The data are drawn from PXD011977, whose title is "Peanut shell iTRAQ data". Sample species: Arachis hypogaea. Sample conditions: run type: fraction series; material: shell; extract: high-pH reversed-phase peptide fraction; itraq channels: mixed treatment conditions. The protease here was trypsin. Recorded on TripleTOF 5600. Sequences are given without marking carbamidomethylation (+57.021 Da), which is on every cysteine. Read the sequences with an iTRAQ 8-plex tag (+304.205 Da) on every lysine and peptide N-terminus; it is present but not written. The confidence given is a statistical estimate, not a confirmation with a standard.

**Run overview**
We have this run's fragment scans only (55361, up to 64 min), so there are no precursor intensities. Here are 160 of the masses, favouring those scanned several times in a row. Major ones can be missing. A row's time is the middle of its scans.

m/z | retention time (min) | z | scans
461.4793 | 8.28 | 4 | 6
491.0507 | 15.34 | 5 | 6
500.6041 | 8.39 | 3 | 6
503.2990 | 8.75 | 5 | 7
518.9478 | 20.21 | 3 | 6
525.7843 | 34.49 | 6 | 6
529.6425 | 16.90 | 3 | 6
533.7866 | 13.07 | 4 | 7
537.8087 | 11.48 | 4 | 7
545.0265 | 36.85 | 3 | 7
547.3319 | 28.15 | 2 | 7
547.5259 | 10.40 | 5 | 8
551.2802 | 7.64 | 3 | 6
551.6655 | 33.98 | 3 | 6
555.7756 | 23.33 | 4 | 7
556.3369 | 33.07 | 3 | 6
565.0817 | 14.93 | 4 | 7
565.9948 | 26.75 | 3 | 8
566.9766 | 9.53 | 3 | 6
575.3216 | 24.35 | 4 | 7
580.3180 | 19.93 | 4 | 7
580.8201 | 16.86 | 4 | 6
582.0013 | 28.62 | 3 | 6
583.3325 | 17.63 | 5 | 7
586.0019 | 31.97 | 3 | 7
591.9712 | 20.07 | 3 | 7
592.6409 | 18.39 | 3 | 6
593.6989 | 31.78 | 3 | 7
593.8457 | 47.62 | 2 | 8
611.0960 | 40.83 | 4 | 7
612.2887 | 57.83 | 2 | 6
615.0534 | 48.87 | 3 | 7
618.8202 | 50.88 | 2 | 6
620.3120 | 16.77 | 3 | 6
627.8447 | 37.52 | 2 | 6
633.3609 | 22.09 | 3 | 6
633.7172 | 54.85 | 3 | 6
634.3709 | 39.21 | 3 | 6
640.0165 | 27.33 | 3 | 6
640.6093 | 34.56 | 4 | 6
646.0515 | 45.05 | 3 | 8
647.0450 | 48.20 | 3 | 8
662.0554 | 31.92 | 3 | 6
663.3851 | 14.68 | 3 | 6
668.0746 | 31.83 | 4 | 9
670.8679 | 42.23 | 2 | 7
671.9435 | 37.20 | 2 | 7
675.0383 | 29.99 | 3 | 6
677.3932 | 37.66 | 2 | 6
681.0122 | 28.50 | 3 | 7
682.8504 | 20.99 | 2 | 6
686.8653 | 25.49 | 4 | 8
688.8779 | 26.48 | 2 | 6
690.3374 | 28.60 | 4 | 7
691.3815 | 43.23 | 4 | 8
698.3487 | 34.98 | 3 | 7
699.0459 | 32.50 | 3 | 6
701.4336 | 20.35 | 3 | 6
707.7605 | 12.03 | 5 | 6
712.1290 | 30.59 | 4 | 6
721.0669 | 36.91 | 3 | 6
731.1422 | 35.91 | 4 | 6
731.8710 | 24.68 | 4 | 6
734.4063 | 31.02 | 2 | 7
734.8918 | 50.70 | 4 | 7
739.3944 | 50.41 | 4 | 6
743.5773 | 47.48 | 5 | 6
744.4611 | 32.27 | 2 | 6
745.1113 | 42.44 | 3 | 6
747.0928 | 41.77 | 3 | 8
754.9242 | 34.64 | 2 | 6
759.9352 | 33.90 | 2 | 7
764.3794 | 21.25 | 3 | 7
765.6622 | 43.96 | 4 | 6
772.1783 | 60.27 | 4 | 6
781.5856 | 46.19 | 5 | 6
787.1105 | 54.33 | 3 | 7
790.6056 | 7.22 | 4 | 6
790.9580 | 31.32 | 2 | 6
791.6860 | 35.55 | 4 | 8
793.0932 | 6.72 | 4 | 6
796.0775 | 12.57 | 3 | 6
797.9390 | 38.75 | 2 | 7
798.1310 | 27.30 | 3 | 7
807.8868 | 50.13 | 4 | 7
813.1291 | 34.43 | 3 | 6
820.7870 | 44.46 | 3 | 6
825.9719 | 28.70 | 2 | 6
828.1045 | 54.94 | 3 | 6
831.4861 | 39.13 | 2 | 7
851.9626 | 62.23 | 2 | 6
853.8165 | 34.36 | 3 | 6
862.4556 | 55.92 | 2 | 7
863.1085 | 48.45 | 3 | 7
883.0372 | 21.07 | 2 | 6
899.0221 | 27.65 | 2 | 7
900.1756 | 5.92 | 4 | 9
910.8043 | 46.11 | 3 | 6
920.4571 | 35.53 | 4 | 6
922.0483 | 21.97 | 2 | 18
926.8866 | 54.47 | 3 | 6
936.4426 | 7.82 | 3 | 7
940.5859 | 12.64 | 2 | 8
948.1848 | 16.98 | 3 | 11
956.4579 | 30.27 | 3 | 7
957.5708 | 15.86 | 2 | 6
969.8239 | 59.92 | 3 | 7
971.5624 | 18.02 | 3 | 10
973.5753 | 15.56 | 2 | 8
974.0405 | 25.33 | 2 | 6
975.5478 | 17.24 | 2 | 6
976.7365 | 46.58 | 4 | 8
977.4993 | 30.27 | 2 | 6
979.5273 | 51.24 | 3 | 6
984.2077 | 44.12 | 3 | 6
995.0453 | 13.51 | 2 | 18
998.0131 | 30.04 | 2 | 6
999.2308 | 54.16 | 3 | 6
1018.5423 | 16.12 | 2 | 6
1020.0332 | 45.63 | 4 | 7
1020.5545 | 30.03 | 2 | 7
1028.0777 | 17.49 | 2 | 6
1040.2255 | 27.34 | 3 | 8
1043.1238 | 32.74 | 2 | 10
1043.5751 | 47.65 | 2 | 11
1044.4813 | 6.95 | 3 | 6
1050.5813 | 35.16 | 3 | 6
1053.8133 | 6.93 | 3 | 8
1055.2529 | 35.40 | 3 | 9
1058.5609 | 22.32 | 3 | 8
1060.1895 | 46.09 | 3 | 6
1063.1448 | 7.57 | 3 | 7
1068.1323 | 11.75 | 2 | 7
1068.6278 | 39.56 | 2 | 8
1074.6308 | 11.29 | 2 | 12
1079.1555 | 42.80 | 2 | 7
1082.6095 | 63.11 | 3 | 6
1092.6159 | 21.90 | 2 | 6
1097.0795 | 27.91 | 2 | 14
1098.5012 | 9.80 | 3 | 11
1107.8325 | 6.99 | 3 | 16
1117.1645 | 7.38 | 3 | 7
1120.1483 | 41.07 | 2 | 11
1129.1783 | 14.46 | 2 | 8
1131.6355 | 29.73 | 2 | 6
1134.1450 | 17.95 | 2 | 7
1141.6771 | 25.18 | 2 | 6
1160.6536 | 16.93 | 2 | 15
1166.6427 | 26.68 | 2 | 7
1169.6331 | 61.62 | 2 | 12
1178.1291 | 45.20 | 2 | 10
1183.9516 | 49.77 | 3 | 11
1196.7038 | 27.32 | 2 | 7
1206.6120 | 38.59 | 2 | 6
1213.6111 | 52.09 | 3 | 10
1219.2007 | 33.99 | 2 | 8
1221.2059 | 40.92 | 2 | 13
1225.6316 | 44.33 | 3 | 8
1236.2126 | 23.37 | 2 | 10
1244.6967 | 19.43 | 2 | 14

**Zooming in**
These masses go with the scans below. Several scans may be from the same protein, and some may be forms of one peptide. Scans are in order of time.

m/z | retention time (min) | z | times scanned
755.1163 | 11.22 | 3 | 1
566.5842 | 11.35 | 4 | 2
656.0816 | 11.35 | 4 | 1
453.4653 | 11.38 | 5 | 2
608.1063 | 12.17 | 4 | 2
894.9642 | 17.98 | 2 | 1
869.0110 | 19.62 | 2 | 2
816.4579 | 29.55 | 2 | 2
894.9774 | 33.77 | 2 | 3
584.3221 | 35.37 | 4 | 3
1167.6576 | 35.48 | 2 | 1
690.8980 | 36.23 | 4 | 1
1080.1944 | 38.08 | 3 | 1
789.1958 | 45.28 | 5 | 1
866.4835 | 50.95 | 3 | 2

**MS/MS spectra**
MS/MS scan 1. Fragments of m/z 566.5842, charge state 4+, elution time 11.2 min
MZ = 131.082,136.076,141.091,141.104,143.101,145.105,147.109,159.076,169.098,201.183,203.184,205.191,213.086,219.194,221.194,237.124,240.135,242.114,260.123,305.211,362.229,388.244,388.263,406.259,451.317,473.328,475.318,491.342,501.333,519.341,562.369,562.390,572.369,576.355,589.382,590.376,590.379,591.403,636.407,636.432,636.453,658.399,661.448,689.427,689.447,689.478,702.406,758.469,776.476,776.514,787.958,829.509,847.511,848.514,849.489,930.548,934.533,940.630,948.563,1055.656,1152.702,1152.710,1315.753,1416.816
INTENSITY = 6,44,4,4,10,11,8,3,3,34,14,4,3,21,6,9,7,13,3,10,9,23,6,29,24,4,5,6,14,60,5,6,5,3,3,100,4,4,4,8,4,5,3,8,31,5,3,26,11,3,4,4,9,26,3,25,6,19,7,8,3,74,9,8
Annotation: 131.08: internal SA-CO, 136.08: Y immonium, 159.08: internal SA, 213.09: internal PD, 242.11: internal SAT-H2O, 260.12: internal SAT, 305.21: tag ion, 406.26: b1, 451.32: y1, 491.34: a2, 501.33: b2-H2O, 519.34: b2, 562.39: a3, 572.37: b3-H2O, 590.38: b3, 658.40: y6^2, 661.45: a4, 689.45: b4, 702.41: internal PDGK, 758.47: b5-H2O, 776.48: b5, 787.96: y9^2, 829.51: b6-H2O, 847.51: b6, 930.55: b7-H2O, 940.63: y3, 948.56: b7, 1055.66: y4, 1152.71: y5, 1315.75: y6, 1416.82: y7
Likeliest peptide: TLAVSATYPDGKK
Confidence: 99%
Protein: Lectin (Ahy_B09g098987, A0A444XSL0)

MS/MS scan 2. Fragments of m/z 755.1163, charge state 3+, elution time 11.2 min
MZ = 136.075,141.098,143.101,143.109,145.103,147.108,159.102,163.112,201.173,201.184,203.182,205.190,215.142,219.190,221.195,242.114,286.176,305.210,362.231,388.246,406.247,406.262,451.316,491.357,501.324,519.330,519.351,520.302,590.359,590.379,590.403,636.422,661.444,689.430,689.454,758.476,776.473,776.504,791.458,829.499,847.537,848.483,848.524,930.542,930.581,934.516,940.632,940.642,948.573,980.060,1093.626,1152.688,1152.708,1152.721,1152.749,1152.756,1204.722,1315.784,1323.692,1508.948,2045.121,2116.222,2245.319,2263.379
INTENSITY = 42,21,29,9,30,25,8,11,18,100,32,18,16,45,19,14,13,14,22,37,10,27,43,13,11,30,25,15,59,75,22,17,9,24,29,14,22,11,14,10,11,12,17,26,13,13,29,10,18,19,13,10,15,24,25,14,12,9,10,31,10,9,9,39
Same neutral mass as scan 1, in a different charge state and at about the same time. The peaks in common include scan 1's b2, b3, b4, b5, b7, y1, y3 and y5.
Annotation: 136.08: Y immonium, 406.26: b1, 451.32: y1, 491.36: a2, 501.32: b2-H2O, 519.33: y4-H2O^2, 519.35: b2, 590.38: b3, 689.45: b4, 758.48: b5-H2O, 776.47: b5, 829.50: b6-H2O, 930.54: b7-H2O, 940.64: y3, 948.57: b7, 1093.63: b8-H2O, 1152.72: y5, 1315.78: y6, 1323.69: b10
Likeliest peptide: TLAVSATYPDGKK
Confidence: 99%
Protein: Lectin (Ahy_B09g098987, A0A444XSL0)

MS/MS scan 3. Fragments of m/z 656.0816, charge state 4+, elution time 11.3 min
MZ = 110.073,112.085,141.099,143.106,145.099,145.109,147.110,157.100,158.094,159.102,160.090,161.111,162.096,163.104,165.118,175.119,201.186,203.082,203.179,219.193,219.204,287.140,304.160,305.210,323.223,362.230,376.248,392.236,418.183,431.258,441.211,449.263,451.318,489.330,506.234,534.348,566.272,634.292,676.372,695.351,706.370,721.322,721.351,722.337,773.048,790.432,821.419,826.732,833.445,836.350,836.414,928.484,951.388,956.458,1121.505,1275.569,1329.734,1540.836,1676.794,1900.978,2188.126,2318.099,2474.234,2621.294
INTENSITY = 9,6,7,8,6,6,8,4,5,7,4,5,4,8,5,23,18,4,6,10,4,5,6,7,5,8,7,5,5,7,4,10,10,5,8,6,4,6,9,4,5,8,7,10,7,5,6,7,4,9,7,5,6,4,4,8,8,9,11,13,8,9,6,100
Annotation: 112.09: R-NH3 immonium, 158.09: y1-NH3, 175.12: y1, 304.16: y2, 305.21: tag ion, 362.23: b1, 431.26: b2-H2O, 449.26: b2, 506.23: y4, 534.35: a3, 634.29: y5, 721.32: y6, 790.43: b5, 836.35: y7, 951.39: y8, 1275.57: y12, 1329.73: b9-NH3, 1540.84: b12-NH3, 1900.98: b15, 2621.29: parent
Likeliest peptide: GSINNRPFRPGGLDDSQAMER
Confidence: 99%
Protein: DExH-box ATP-dependent RNA helicase DExH11 (Ahy_B01g051890, A0A445AN84)

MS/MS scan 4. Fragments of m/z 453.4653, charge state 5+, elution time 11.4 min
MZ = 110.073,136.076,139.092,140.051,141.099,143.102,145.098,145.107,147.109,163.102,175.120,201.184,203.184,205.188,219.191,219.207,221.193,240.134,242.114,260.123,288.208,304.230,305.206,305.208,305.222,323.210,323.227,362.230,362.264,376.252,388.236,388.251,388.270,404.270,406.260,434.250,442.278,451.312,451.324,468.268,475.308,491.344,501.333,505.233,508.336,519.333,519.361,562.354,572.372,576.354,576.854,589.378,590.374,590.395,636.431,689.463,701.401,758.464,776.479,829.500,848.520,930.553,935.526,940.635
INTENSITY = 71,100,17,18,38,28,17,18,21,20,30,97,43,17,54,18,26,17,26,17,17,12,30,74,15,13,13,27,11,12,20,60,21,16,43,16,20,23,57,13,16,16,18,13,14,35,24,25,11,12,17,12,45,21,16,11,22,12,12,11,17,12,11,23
The same neutral mass as scan 1, at another charge and at about the same time. Shared peaks include scan 1's b1, b3, b4, b5, y1 and y3.
Annotation: 136.08: Y immonium, 242.11: internal SAT-H2O, 260.12: internal SAT, 406.26: b1, 451.32: y1, 491.34: a2, 501.33: b2-H2O, 519.33: y4-H2O^2, 572.37: b3-H2O, 576.85: y5^2, 590.37: b3, 689.46: b4, 758.46: b5-H2O, 776.48: b5, 829.50: b6-H2O, 930.55: b7-H2O, 940.64: y3
Likeliest peptide: TLAVSATYPDGKK
Confidence: 99%
Protein: Lectin (Ahy_B09g098987, A0A444XSL0)

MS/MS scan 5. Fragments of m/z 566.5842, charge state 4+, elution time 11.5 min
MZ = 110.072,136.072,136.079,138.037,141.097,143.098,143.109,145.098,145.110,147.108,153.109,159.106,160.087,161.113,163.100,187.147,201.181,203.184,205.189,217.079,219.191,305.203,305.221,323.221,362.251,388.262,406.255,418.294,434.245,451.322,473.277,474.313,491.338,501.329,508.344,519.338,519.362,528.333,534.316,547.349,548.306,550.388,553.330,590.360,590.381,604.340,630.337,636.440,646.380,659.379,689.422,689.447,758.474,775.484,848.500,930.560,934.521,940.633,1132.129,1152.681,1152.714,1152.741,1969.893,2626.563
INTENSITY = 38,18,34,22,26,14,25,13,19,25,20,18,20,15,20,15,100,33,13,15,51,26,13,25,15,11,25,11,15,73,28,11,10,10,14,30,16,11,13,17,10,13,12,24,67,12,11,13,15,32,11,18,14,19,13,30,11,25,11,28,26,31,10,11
The same precursor as scan 1 and at about the same time. Shared peaks include scan 1's b1, b2, b3, b4, y1, y3 and y5.
Annotation: 406.26: b1, 451.32: y1, 491.34: a2, 501.33: b2-H2O, 519.34: b2, 528.33: y4^2, 590.38: b3, 689.45: b4, 758.47: b5-H2O, 930.56: b7-H2O, 940.63: y3, 1152.71: y5
Likeliest peptide: TLAVSATYPDGKK
Confidence: 99%
Protein: Lectin (Ahy_B09g098987, A0A444XSL0)

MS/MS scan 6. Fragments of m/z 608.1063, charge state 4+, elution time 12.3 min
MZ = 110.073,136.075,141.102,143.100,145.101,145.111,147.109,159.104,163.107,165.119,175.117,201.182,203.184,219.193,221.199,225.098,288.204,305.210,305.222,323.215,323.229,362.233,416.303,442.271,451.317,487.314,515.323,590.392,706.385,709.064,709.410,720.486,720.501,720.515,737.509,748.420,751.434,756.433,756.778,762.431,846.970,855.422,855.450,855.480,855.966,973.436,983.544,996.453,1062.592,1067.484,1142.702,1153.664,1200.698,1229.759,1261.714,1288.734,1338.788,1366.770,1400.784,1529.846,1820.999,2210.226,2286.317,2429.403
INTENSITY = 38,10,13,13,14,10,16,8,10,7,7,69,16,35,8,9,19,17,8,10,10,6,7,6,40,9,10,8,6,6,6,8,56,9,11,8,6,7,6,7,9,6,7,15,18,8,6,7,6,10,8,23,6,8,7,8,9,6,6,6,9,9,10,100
Annotation: 110.07: H immonium, 136.08: Y immonium, 305.21: tag ion, 442.27: b2-NH3^2, 451.32: y1, 515.32: b3^2, 590.39: y2-NH3, 720.50: y3, 737.51: b1, 748.42: b7^2, 756.43: y10-H2O^2, 846.97: y11^2, 855.48: b9^2, 1142.70: b4, 1200.70: y7, 1229.76: b5, 1338.79: a6, 1366.77: b6, 1529.85: y10
Likeliest peptide: KYELSHEVDLRK
Confidence: 99%
Protein: Lectin (Ahy_B09g098987, A0A444XSL0)

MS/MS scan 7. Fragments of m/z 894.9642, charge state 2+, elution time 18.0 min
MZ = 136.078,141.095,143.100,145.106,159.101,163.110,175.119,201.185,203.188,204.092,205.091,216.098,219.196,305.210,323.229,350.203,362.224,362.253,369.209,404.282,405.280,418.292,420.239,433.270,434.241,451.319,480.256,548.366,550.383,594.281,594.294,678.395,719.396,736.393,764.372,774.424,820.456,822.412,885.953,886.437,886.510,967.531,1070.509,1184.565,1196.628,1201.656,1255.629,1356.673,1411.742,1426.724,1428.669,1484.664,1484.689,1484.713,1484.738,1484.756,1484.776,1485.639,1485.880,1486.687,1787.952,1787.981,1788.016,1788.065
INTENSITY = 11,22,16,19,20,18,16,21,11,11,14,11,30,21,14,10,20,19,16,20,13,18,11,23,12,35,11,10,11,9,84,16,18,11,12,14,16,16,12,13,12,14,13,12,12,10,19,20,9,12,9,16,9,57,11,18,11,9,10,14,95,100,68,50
Annotation: 136.08: Y immonium, 175.12: y1, 305.21: tag ion, 405.28: a2, 433.27: b2, 480.26: y4, 594.29: y5, 719.40: b5, 820.46: b6, 822.41: y7, 885.95: parent-H2O^2, 886.44: parent-NH3^2, 967.53: b7, 1070.51: y9, 1184.57: y10, 1255.63: y11, 1356.67: y12
Likeliest peptide: GATANTFIDNAAYR
Confidence: 99%
Protein: Bark storage protein A (Ahy_B09g098649, A0A444XRU2)

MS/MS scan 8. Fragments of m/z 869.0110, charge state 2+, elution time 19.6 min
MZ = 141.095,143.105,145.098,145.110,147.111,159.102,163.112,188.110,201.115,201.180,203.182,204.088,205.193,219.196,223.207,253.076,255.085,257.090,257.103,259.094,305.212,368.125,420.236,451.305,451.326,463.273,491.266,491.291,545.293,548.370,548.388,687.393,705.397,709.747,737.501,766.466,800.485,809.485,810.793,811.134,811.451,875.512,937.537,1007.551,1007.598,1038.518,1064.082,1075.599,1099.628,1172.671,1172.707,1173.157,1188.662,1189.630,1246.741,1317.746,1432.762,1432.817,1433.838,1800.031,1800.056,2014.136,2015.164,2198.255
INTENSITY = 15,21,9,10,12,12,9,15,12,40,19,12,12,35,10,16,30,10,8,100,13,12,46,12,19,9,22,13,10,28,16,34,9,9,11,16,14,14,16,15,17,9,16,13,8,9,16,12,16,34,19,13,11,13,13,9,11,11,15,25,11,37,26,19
Annotation: 305.21: tag ion, 420.24: b1, 451.33: y1, 463.27: a2, 548.37: y2, 687.39: b4, 800.49: b5, 809.49: y4, 937.54: y6, 1075.60: b8, 1189.63: b9, 1246.74: y9
Likeliest peptide: DAPVIGAFNPK
Confidence: 99%
Protein: a variant or close relative of Ribonuclease (Ahy_A08g041069, A0A445C1J4)

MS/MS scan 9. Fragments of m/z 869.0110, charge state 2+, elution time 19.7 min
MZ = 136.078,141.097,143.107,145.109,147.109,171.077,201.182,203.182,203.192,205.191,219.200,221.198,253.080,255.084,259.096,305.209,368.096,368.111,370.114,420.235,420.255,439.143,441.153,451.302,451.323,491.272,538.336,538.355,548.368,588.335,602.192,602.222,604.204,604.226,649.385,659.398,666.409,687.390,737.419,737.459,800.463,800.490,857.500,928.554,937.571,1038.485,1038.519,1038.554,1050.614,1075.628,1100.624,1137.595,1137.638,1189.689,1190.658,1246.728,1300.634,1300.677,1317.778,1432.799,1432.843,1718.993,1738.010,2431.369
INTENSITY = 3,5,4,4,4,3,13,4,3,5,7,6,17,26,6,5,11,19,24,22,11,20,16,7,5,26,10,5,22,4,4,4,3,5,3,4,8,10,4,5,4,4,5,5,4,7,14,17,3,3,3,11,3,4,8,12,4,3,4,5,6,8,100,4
Same precursor as scan 8 and at about the same time. The peaks in common include scan 8's b1, b4, b5, y1, y2 and y9.
Annotation: 305.21: tag ion, 420.24: b1, 451.32: y1, 491.27: b2, 548.37: y2, 588.34: b3, 659.40: y10^2, 687.39: b4, 800.49: b5, 857.50: b6, 928.55: b7, 1050.61: y7, 1075.63: b8, 1246.73: y9, 1317.78: y10
Likeliest peptide: DAPVIGAFNPK
Confidence: 99%
Protein: a variant or close relative of Ribonuclease (Ahy_A08g041069, A0A445C1J4)

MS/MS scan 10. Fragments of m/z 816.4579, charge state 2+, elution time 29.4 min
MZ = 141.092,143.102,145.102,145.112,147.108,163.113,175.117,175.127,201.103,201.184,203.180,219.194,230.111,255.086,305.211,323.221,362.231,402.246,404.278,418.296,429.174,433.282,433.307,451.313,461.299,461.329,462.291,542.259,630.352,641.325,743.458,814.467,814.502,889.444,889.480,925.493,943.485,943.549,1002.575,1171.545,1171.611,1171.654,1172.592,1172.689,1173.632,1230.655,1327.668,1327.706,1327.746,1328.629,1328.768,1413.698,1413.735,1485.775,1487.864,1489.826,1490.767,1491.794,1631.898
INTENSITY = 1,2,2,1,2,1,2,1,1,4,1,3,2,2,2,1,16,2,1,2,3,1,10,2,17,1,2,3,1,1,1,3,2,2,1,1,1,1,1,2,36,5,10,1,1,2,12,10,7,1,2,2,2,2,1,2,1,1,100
Annotation: 175.12: y1, 305.21: tag ion, 362.23: b1, 402.25: y3, 429.17: internal PMEA, 433.31: a2, 461.30: b2, 542.26: internal PMEAI, 630.35: y5, 641.33: internal PMEAIV, 814.47: y7, 889.48: b6, 925.49: y8-H2O, 1002.58: b7, 1171.61: y10, 1230.66: b9, 1631.90: parent
Likeliest peptide: GVPMEAIVEQVR
Confidence: 99%
Protein: Ribonuclease (Ahy_A08g041069, A0A445C1J4)

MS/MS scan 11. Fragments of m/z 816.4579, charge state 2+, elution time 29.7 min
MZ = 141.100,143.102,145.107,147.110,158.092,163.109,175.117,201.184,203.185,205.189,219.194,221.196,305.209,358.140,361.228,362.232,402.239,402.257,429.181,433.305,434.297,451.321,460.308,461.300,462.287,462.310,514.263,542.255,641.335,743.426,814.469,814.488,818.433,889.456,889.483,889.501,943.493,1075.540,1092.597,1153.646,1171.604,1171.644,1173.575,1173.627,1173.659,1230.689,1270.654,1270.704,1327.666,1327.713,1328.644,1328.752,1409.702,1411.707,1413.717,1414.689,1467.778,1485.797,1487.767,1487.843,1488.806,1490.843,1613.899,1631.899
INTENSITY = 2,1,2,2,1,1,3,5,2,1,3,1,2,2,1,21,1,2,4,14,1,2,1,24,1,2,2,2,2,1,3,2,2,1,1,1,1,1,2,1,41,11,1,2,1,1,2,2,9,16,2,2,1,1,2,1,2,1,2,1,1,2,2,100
Same precursor as scan 10 and at about the same time. Shared peaks include scan 10's b1, b2, b6, y1, y3, y7 and y10.
Annotation: 158.09: y1-NH3, 175.12: y1, 305.21: tag ion, 358.14: internal PME, 362.23: b1, 402.24: y3, 433.31: a2, 461.30: b2, 514.26: y4-NH3, 743.43: y6, 814.47: y7, 818.43: b5, 889.48: b6, 1171.60: y10, 1230.69: b9, 1270.70: y11, 1631.90: parent
Likeliest peptide: GVPMEAIVEQVR
Confidence: 99%
Protein: Ribonuclease (Ahy_A08g041069, A0A445C1J4)

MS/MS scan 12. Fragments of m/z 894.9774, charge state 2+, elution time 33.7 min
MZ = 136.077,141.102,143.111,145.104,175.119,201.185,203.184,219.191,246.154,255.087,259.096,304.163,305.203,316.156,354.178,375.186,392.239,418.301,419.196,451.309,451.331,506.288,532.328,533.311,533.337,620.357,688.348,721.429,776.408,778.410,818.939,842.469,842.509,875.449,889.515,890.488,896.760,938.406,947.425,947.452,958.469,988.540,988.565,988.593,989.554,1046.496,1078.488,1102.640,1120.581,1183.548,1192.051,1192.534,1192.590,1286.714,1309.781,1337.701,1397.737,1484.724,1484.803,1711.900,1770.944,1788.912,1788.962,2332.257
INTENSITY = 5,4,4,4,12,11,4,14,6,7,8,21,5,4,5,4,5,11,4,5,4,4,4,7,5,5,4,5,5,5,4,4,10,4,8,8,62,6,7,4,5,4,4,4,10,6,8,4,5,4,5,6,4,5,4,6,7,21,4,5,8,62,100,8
Annotation: 136.08: Y immonium, 175.12: y1, 246.15: y2, 392.24: b1, 506.29: b2, 842.51: y8, 947.45: b5, 1046.50: b6, 1120.58: y10, 1397.74: b10-NH3
Likeliest peptide: SNYYDVLLAAEAR
Confidence: 90%
Protein: Ribonuclease (Ahy_A08g041069, A0A445C1J4)

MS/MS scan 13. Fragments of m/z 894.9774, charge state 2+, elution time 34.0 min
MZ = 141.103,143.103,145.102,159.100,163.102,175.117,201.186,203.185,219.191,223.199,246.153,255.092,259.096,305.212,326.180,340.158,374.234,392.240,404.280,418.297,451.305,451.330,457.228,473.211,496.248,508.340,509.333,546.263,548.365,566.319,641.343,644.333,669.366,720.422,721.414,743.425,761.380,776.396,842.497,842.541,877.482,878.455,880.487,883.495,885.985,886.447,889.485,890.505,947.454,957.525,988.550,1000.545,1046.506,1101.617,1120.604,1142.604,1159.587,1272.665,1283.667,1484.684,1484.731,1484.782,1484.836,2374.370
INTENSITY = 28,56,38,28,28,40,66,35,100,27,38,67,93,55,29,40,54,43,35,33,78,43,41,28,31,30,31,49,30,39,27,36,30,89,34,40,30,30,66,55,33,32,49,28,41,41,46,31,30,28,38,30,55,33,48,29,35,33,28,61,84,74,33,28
The same precursor as scan 12 and at about the same time. Shared peaks include scan 12's b1, b5, b6, y1, y2, y8 and y10.
Annotation: 175.12: y1, 246.15: y2, 305.21: tag ion, 392.24: b1, 641.34: a3, 743.43: y7, 842.50: y8, 885.99: parent-H2O^2, 886.45: parent-NH3^2, 947.45: b5, 957.53: y9, 1046.51: b6, 1120.60: y10, 1159.59: b7, 1272.67: b8, 1283.67: y11
Likeliest peptide: SNYYDVLLAAEAR
Confidence: 99%
Protein: Ribonuclease (Ahy_A08g041069, A0A445C1J4)

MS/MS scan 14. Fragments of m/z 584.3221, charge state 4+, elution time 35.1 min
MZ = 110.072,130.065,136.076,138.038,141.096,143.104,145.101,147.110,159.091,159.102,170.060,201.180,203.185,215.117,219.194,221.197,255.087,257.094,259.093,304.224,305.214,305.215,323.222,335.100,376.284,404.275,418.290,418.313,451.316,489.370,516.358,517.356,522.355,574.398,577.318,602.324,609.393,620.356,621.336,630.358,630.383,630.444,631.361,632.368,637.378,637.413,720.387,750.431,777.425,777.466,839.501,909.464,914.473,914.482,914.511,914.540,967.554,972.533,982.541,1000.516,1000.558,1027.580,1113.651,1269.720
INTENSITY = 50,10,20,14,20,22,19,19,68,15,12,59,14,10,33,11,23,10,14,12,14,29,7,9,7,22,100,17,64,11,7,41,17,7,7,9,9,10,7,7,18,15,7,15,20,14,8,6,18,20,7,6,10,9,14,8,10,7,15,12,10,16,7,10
Annotation: 110.07: H immonium, 305.21: tag ion, 418.29: b1, 451.32: y1, 522.36: y2, 609.39: y3, 630.38: b3, 914.51: b5, 1027.58: b6, 1269.72: b8
Likeliest peptide: IPDFHLLEQAEQSAK
Confidence: 99%
Protein: Ribonuclease (Ahy_A08g041069, A0A445C1J4)

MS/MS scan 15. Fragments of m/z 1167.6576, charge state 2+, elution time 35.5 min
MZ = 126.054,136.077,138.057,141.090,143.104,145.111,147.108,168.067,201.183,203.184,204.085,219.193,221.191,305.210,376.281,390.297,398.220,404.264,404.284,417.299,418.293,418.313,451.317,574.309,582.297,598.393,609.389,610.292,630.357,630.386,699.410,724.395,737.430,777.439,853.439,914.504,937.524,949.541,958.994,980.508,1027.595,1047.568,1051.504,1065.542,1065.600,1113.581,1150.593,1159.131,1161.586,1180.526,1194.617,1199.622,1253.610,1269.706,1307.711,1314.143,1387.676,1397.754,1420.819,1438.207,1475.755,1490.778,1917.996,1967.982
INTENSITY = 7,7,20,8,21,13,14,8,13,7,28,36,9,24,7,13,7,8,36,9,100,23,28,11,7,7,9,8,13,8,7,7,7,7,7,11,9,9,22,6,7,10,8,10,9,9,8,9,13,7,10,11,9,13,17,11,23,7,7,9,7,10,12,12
Same neutral mass as scan 14, at another charge and at about the same time. Recurring here: that scan's b1, b3, b5, b6, b8, y1 and y3.
Annotation: 305.21: tag ion, 390.30: a1, 398.22: internal FHL, 418.29: b1, 451.32: y1, 609.39: y3, 630.39: b3, 777.44: b4, 914.50: b5, 937.52: y6, 958.99: y14^2, 1027.60: b6, 1047.57: y7-H2O, 1065.60: y7, 1159.13: parent-NH3^2, 1194.62: y8, 1269.71: b8, 1307.71: y9, 1397.75: b9, 1420.82: y10
Likeliest peptide: IPDFHLLEQAEQSAK
Confidence: 99%
Protein: Ribonuclease (Ahy_A08g041069, A0A445C1J4)

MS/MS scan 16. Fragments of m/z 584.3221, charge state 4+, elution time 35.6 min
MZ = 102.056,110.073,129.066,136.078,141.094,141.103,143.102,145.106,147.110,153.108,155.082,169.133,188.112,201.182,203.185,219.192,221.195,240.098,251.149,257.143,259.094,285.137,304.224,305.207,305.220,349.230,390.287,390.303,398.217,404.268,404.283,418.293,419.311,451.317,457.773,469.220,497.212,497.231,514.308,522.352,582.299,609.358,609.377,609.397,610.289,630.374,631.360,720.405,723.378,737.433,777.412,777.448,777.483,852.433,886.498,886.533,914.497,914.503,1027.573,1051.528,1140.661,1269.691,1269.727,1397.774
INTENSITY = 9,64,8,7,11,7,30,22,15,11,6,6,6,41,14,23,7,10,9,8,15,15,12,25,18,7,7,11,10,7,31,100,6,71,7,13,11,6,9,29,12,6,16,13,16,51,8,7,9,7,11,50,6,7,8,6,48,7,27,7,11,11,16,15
Same precursor as scan 14. The peaks in common include that scan's b1, b3, b5, b6, b8, y1, y2 and y3.
Annotation: 110.07: H immonium, 251.15: internal HL, 390.30: a1, 398.22: internal FHL, 418.29: b1, 451.32: y1, 497.21: internal PDFH, 522.35: y2, 609.40: y3, 630.37: b3, 720.41: y4-NH3, 723.38: internal PDFHLL, 737.43: y4, 777.45: b4, 914.50: b5, 1027.57: b6, 1140.66: b7, 1269.73: b8, 1397.77: b9
Likeliest peptide: IPDFHLLEQAEQSAK
Confidence: 99%
Protein: Ribonuclease (Ahy_A08g041069, A0A445C1J4)

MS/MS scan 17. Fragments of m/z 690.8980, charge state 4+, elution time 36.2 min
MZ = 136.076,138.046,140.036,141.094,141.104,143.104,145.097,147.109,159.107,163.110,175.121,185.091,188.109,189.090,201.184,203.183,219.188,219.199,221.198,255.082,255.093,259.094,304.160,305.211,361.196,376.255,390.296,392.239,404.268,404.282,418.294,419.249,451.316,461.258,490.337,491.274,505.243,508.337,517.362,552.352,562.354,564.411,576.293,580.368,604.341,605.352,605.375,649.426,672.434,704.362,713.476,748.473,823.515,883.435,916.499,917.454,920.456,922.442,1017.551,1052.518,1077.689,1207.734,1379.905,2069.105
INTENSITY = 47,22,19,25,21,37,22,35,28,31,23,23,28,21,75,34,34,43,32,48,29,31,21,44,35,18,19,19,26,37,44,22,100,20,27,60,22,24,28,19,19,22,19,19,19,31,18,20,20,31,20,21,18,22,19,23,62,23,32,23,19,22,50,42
Annotation: no ion series assigned
Likeliest peptide: unknown

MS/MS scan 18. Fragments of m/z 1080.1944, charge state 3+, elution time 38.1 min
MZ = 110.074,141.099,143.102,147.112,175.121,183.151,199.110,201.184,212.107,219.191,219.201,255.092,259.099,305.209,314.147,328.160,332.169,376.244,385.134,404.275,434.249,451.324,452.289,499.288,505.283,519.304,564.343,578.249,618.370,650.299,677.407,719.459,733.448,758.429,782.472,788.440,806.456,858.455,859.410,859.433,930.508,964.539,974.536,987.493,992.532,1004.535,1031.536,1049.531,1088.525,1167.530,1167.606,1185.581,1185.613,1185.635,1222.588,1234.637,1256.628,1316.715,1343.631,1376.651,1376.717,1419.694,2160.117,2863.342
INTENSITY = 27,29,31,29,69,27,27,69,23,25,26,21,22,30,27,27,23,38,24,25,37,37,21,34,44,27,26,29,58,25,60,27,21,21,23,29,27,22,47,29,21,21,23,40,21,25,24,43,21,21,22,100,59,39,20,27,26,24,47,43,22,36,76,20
Annotation: 175.12: y1, 305.21: tag ion, 385.13: internal GPDD, 434.25: b1, 505.28: b2, 578.25: y6, 618.37: b3, 788.44: b5-H2O, 806.46: b5, 859.43: y9, 964.54: a6, 974.54: b6-H2O, 987.49: y11, 992.53: b6, 1031.54: b7-H2O, 1049.53: b7, 1088.53: y12, 1185.58: y13, 1256.63: y14, 1343.63: y15, 1376.65: b10
Likeliest peptide: EALTSWGPDDPFSSTSAPTGAPLASGSGDR
Confidence: 90%
Protein: Uncharacterized protein (Ahy_B06g086101, A0A444YWS5)

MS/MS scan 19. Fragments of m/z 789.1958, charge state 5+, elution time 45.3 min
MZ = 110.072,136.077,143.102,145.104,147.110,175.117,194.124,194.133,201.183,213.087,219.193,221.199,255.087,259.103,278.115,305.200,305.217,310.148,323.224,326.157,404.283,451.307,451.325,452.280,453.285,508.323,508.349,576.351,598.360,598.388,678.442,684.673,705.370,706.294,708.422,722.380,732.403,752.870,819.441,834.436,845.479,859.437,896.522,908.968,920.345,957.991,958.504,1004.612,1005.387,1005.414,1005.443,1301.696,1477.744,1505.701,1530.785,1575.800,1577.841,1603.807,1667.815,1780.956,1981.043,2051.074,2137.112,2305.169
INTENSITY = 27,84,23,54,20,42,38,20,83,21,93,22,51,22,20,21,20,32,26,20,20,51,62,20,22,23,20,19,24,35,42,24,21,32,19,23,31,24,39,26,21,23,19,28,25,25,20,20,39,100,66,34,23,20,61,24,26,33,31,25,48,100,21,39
Annotation: 110.07: H immonium, 175.12: y1, 259.10: y4-NH3^2, 706.29: y6, 722.38: b17^3, 834.44: b12^2, 1005.41: y9, 1301.70: b9, 1530.79: b11, 1780.96: b13, 1981.04: b15, 2305.17: b19-H2O
Likeliest peptide: TEVLERPGDTQHIAEAIASLDSSVIPSDATDEDR
Confidence: 90%
Protein: Symplekin (Ahy_A08g038633, A0A445BTX5)

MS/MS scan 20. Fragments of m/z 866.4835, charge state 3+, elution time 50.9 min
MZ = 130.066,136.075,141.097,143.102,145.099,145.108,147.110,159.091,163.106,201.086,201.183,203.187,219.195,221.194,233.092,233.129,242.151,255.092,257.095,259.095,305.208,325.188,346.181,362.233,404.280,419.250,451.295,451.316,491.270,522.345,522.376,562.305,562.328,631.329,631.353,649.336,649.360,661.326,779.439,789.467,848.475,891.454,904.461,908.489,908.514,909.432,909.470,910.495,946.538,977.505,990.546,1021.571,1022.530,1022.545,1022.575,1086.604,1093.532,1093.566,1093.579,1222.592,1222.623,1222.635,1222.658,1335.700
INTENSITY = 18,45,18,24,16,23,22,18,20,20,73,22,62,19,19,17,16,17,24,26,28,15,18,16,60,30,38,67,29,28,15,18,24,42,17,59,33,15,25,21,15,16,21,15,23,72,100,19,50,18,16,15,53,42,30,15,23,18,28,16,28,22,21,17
Annotation: 136.08: Y immonium, 305.21: tag ion, 362.23: b1, 451.32: y1, 491.27: b2, 522.35: y2, 562.31: b3, 631.33: b4-H2O, 649.34: b4, 779.44: y11-H2O^2, 891.45: b6-H2O, 908.49: y5, 909.47: b6, 1021.57: y6, 1022.55: b7, 1093.58: b8, 1222.62: b9, 1335.70: b10
Likeliest peptide: GEASPYLAELLQLEEQAK
Confidence: 99%
Protein: Ribonuclease (Ahy_A08g041069, A0A445C1J4)

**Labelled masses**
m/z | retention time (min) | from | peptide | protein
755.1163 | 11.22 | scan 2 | TLAVSATYPDGKK | Lectin (A0A444XSL0)
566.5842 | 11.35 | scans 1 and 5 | TLAVSATYPDGKK | Lectin (A0A444XSL0)
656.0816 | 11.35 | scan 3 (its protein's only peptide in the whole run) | GSINNRPFRPGGLDDSQAMER | DExH-box ATP-dependent RNA helicase DExH11 (A0A445AN84) (rests on one peptide)
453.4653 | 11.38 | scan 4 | TLAVSATYPDGKK | Lectin (A0A444XSL0)
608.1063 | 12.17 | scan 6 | KYELSHEVDLRK | Lectin (A0A444XSL0)
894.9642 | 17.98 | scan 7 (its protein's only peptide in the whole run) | GATANTFIDNAAYR | Bark storage protein A (A0A444XRU2) (rests on one peptide)
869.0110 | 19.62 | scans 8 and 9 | DAPVIGAFNPK | a variant or close relative of Ribonuclease (A0A445C1J4)
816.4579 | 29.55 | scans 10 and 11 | GVPMEAIVEQVR | Ribonuclease (A0A445C1J4)
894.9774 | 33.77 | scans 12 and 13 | SNYYDVLLAAEAR | Ribonuclease (A0A445C1J4)
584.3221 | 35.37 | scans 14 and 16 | IPDFHLLEQAEQSAK | Ribonuclease (A0A445C1J4)
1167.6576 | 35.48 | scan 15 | IPDFHLLEQAEQSAK | Ribonuclease (A0A445C1J4)
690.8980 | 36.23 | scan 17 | unknown | -
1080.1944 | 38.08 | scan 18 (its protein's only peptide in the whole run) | EALTSWGPDDPFSSTSAPTGAPLASGSGDR | Uncharacterized protein (A0A444YWS5) (rests on one peptide)
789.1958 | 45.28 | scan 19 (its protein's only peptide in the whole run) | TEVLERPGDTQHIAEAIASLDSSVIPSDATDEDR | Symplekin (A0A445BTX5) (rests on one peptide)
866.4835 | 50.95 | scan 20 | GEASPYLAELLQLEEQAK | Ribonuclease (A0A445C1J4)

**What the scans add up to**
- Scans 1, 2, 4, 5 and 6: 2 peptides of Lectin (Ahy_B09g098987, A0A444XSL0). These scans cover residues 200-223 of its 274 residues.
- Scans 8, 9, 10, 11, 12, 13, 14, 15, 16 and 20: 5 peptides of Ribonuclease (Ahy_A08g041069, A0A445C1J4) or of its close relatives.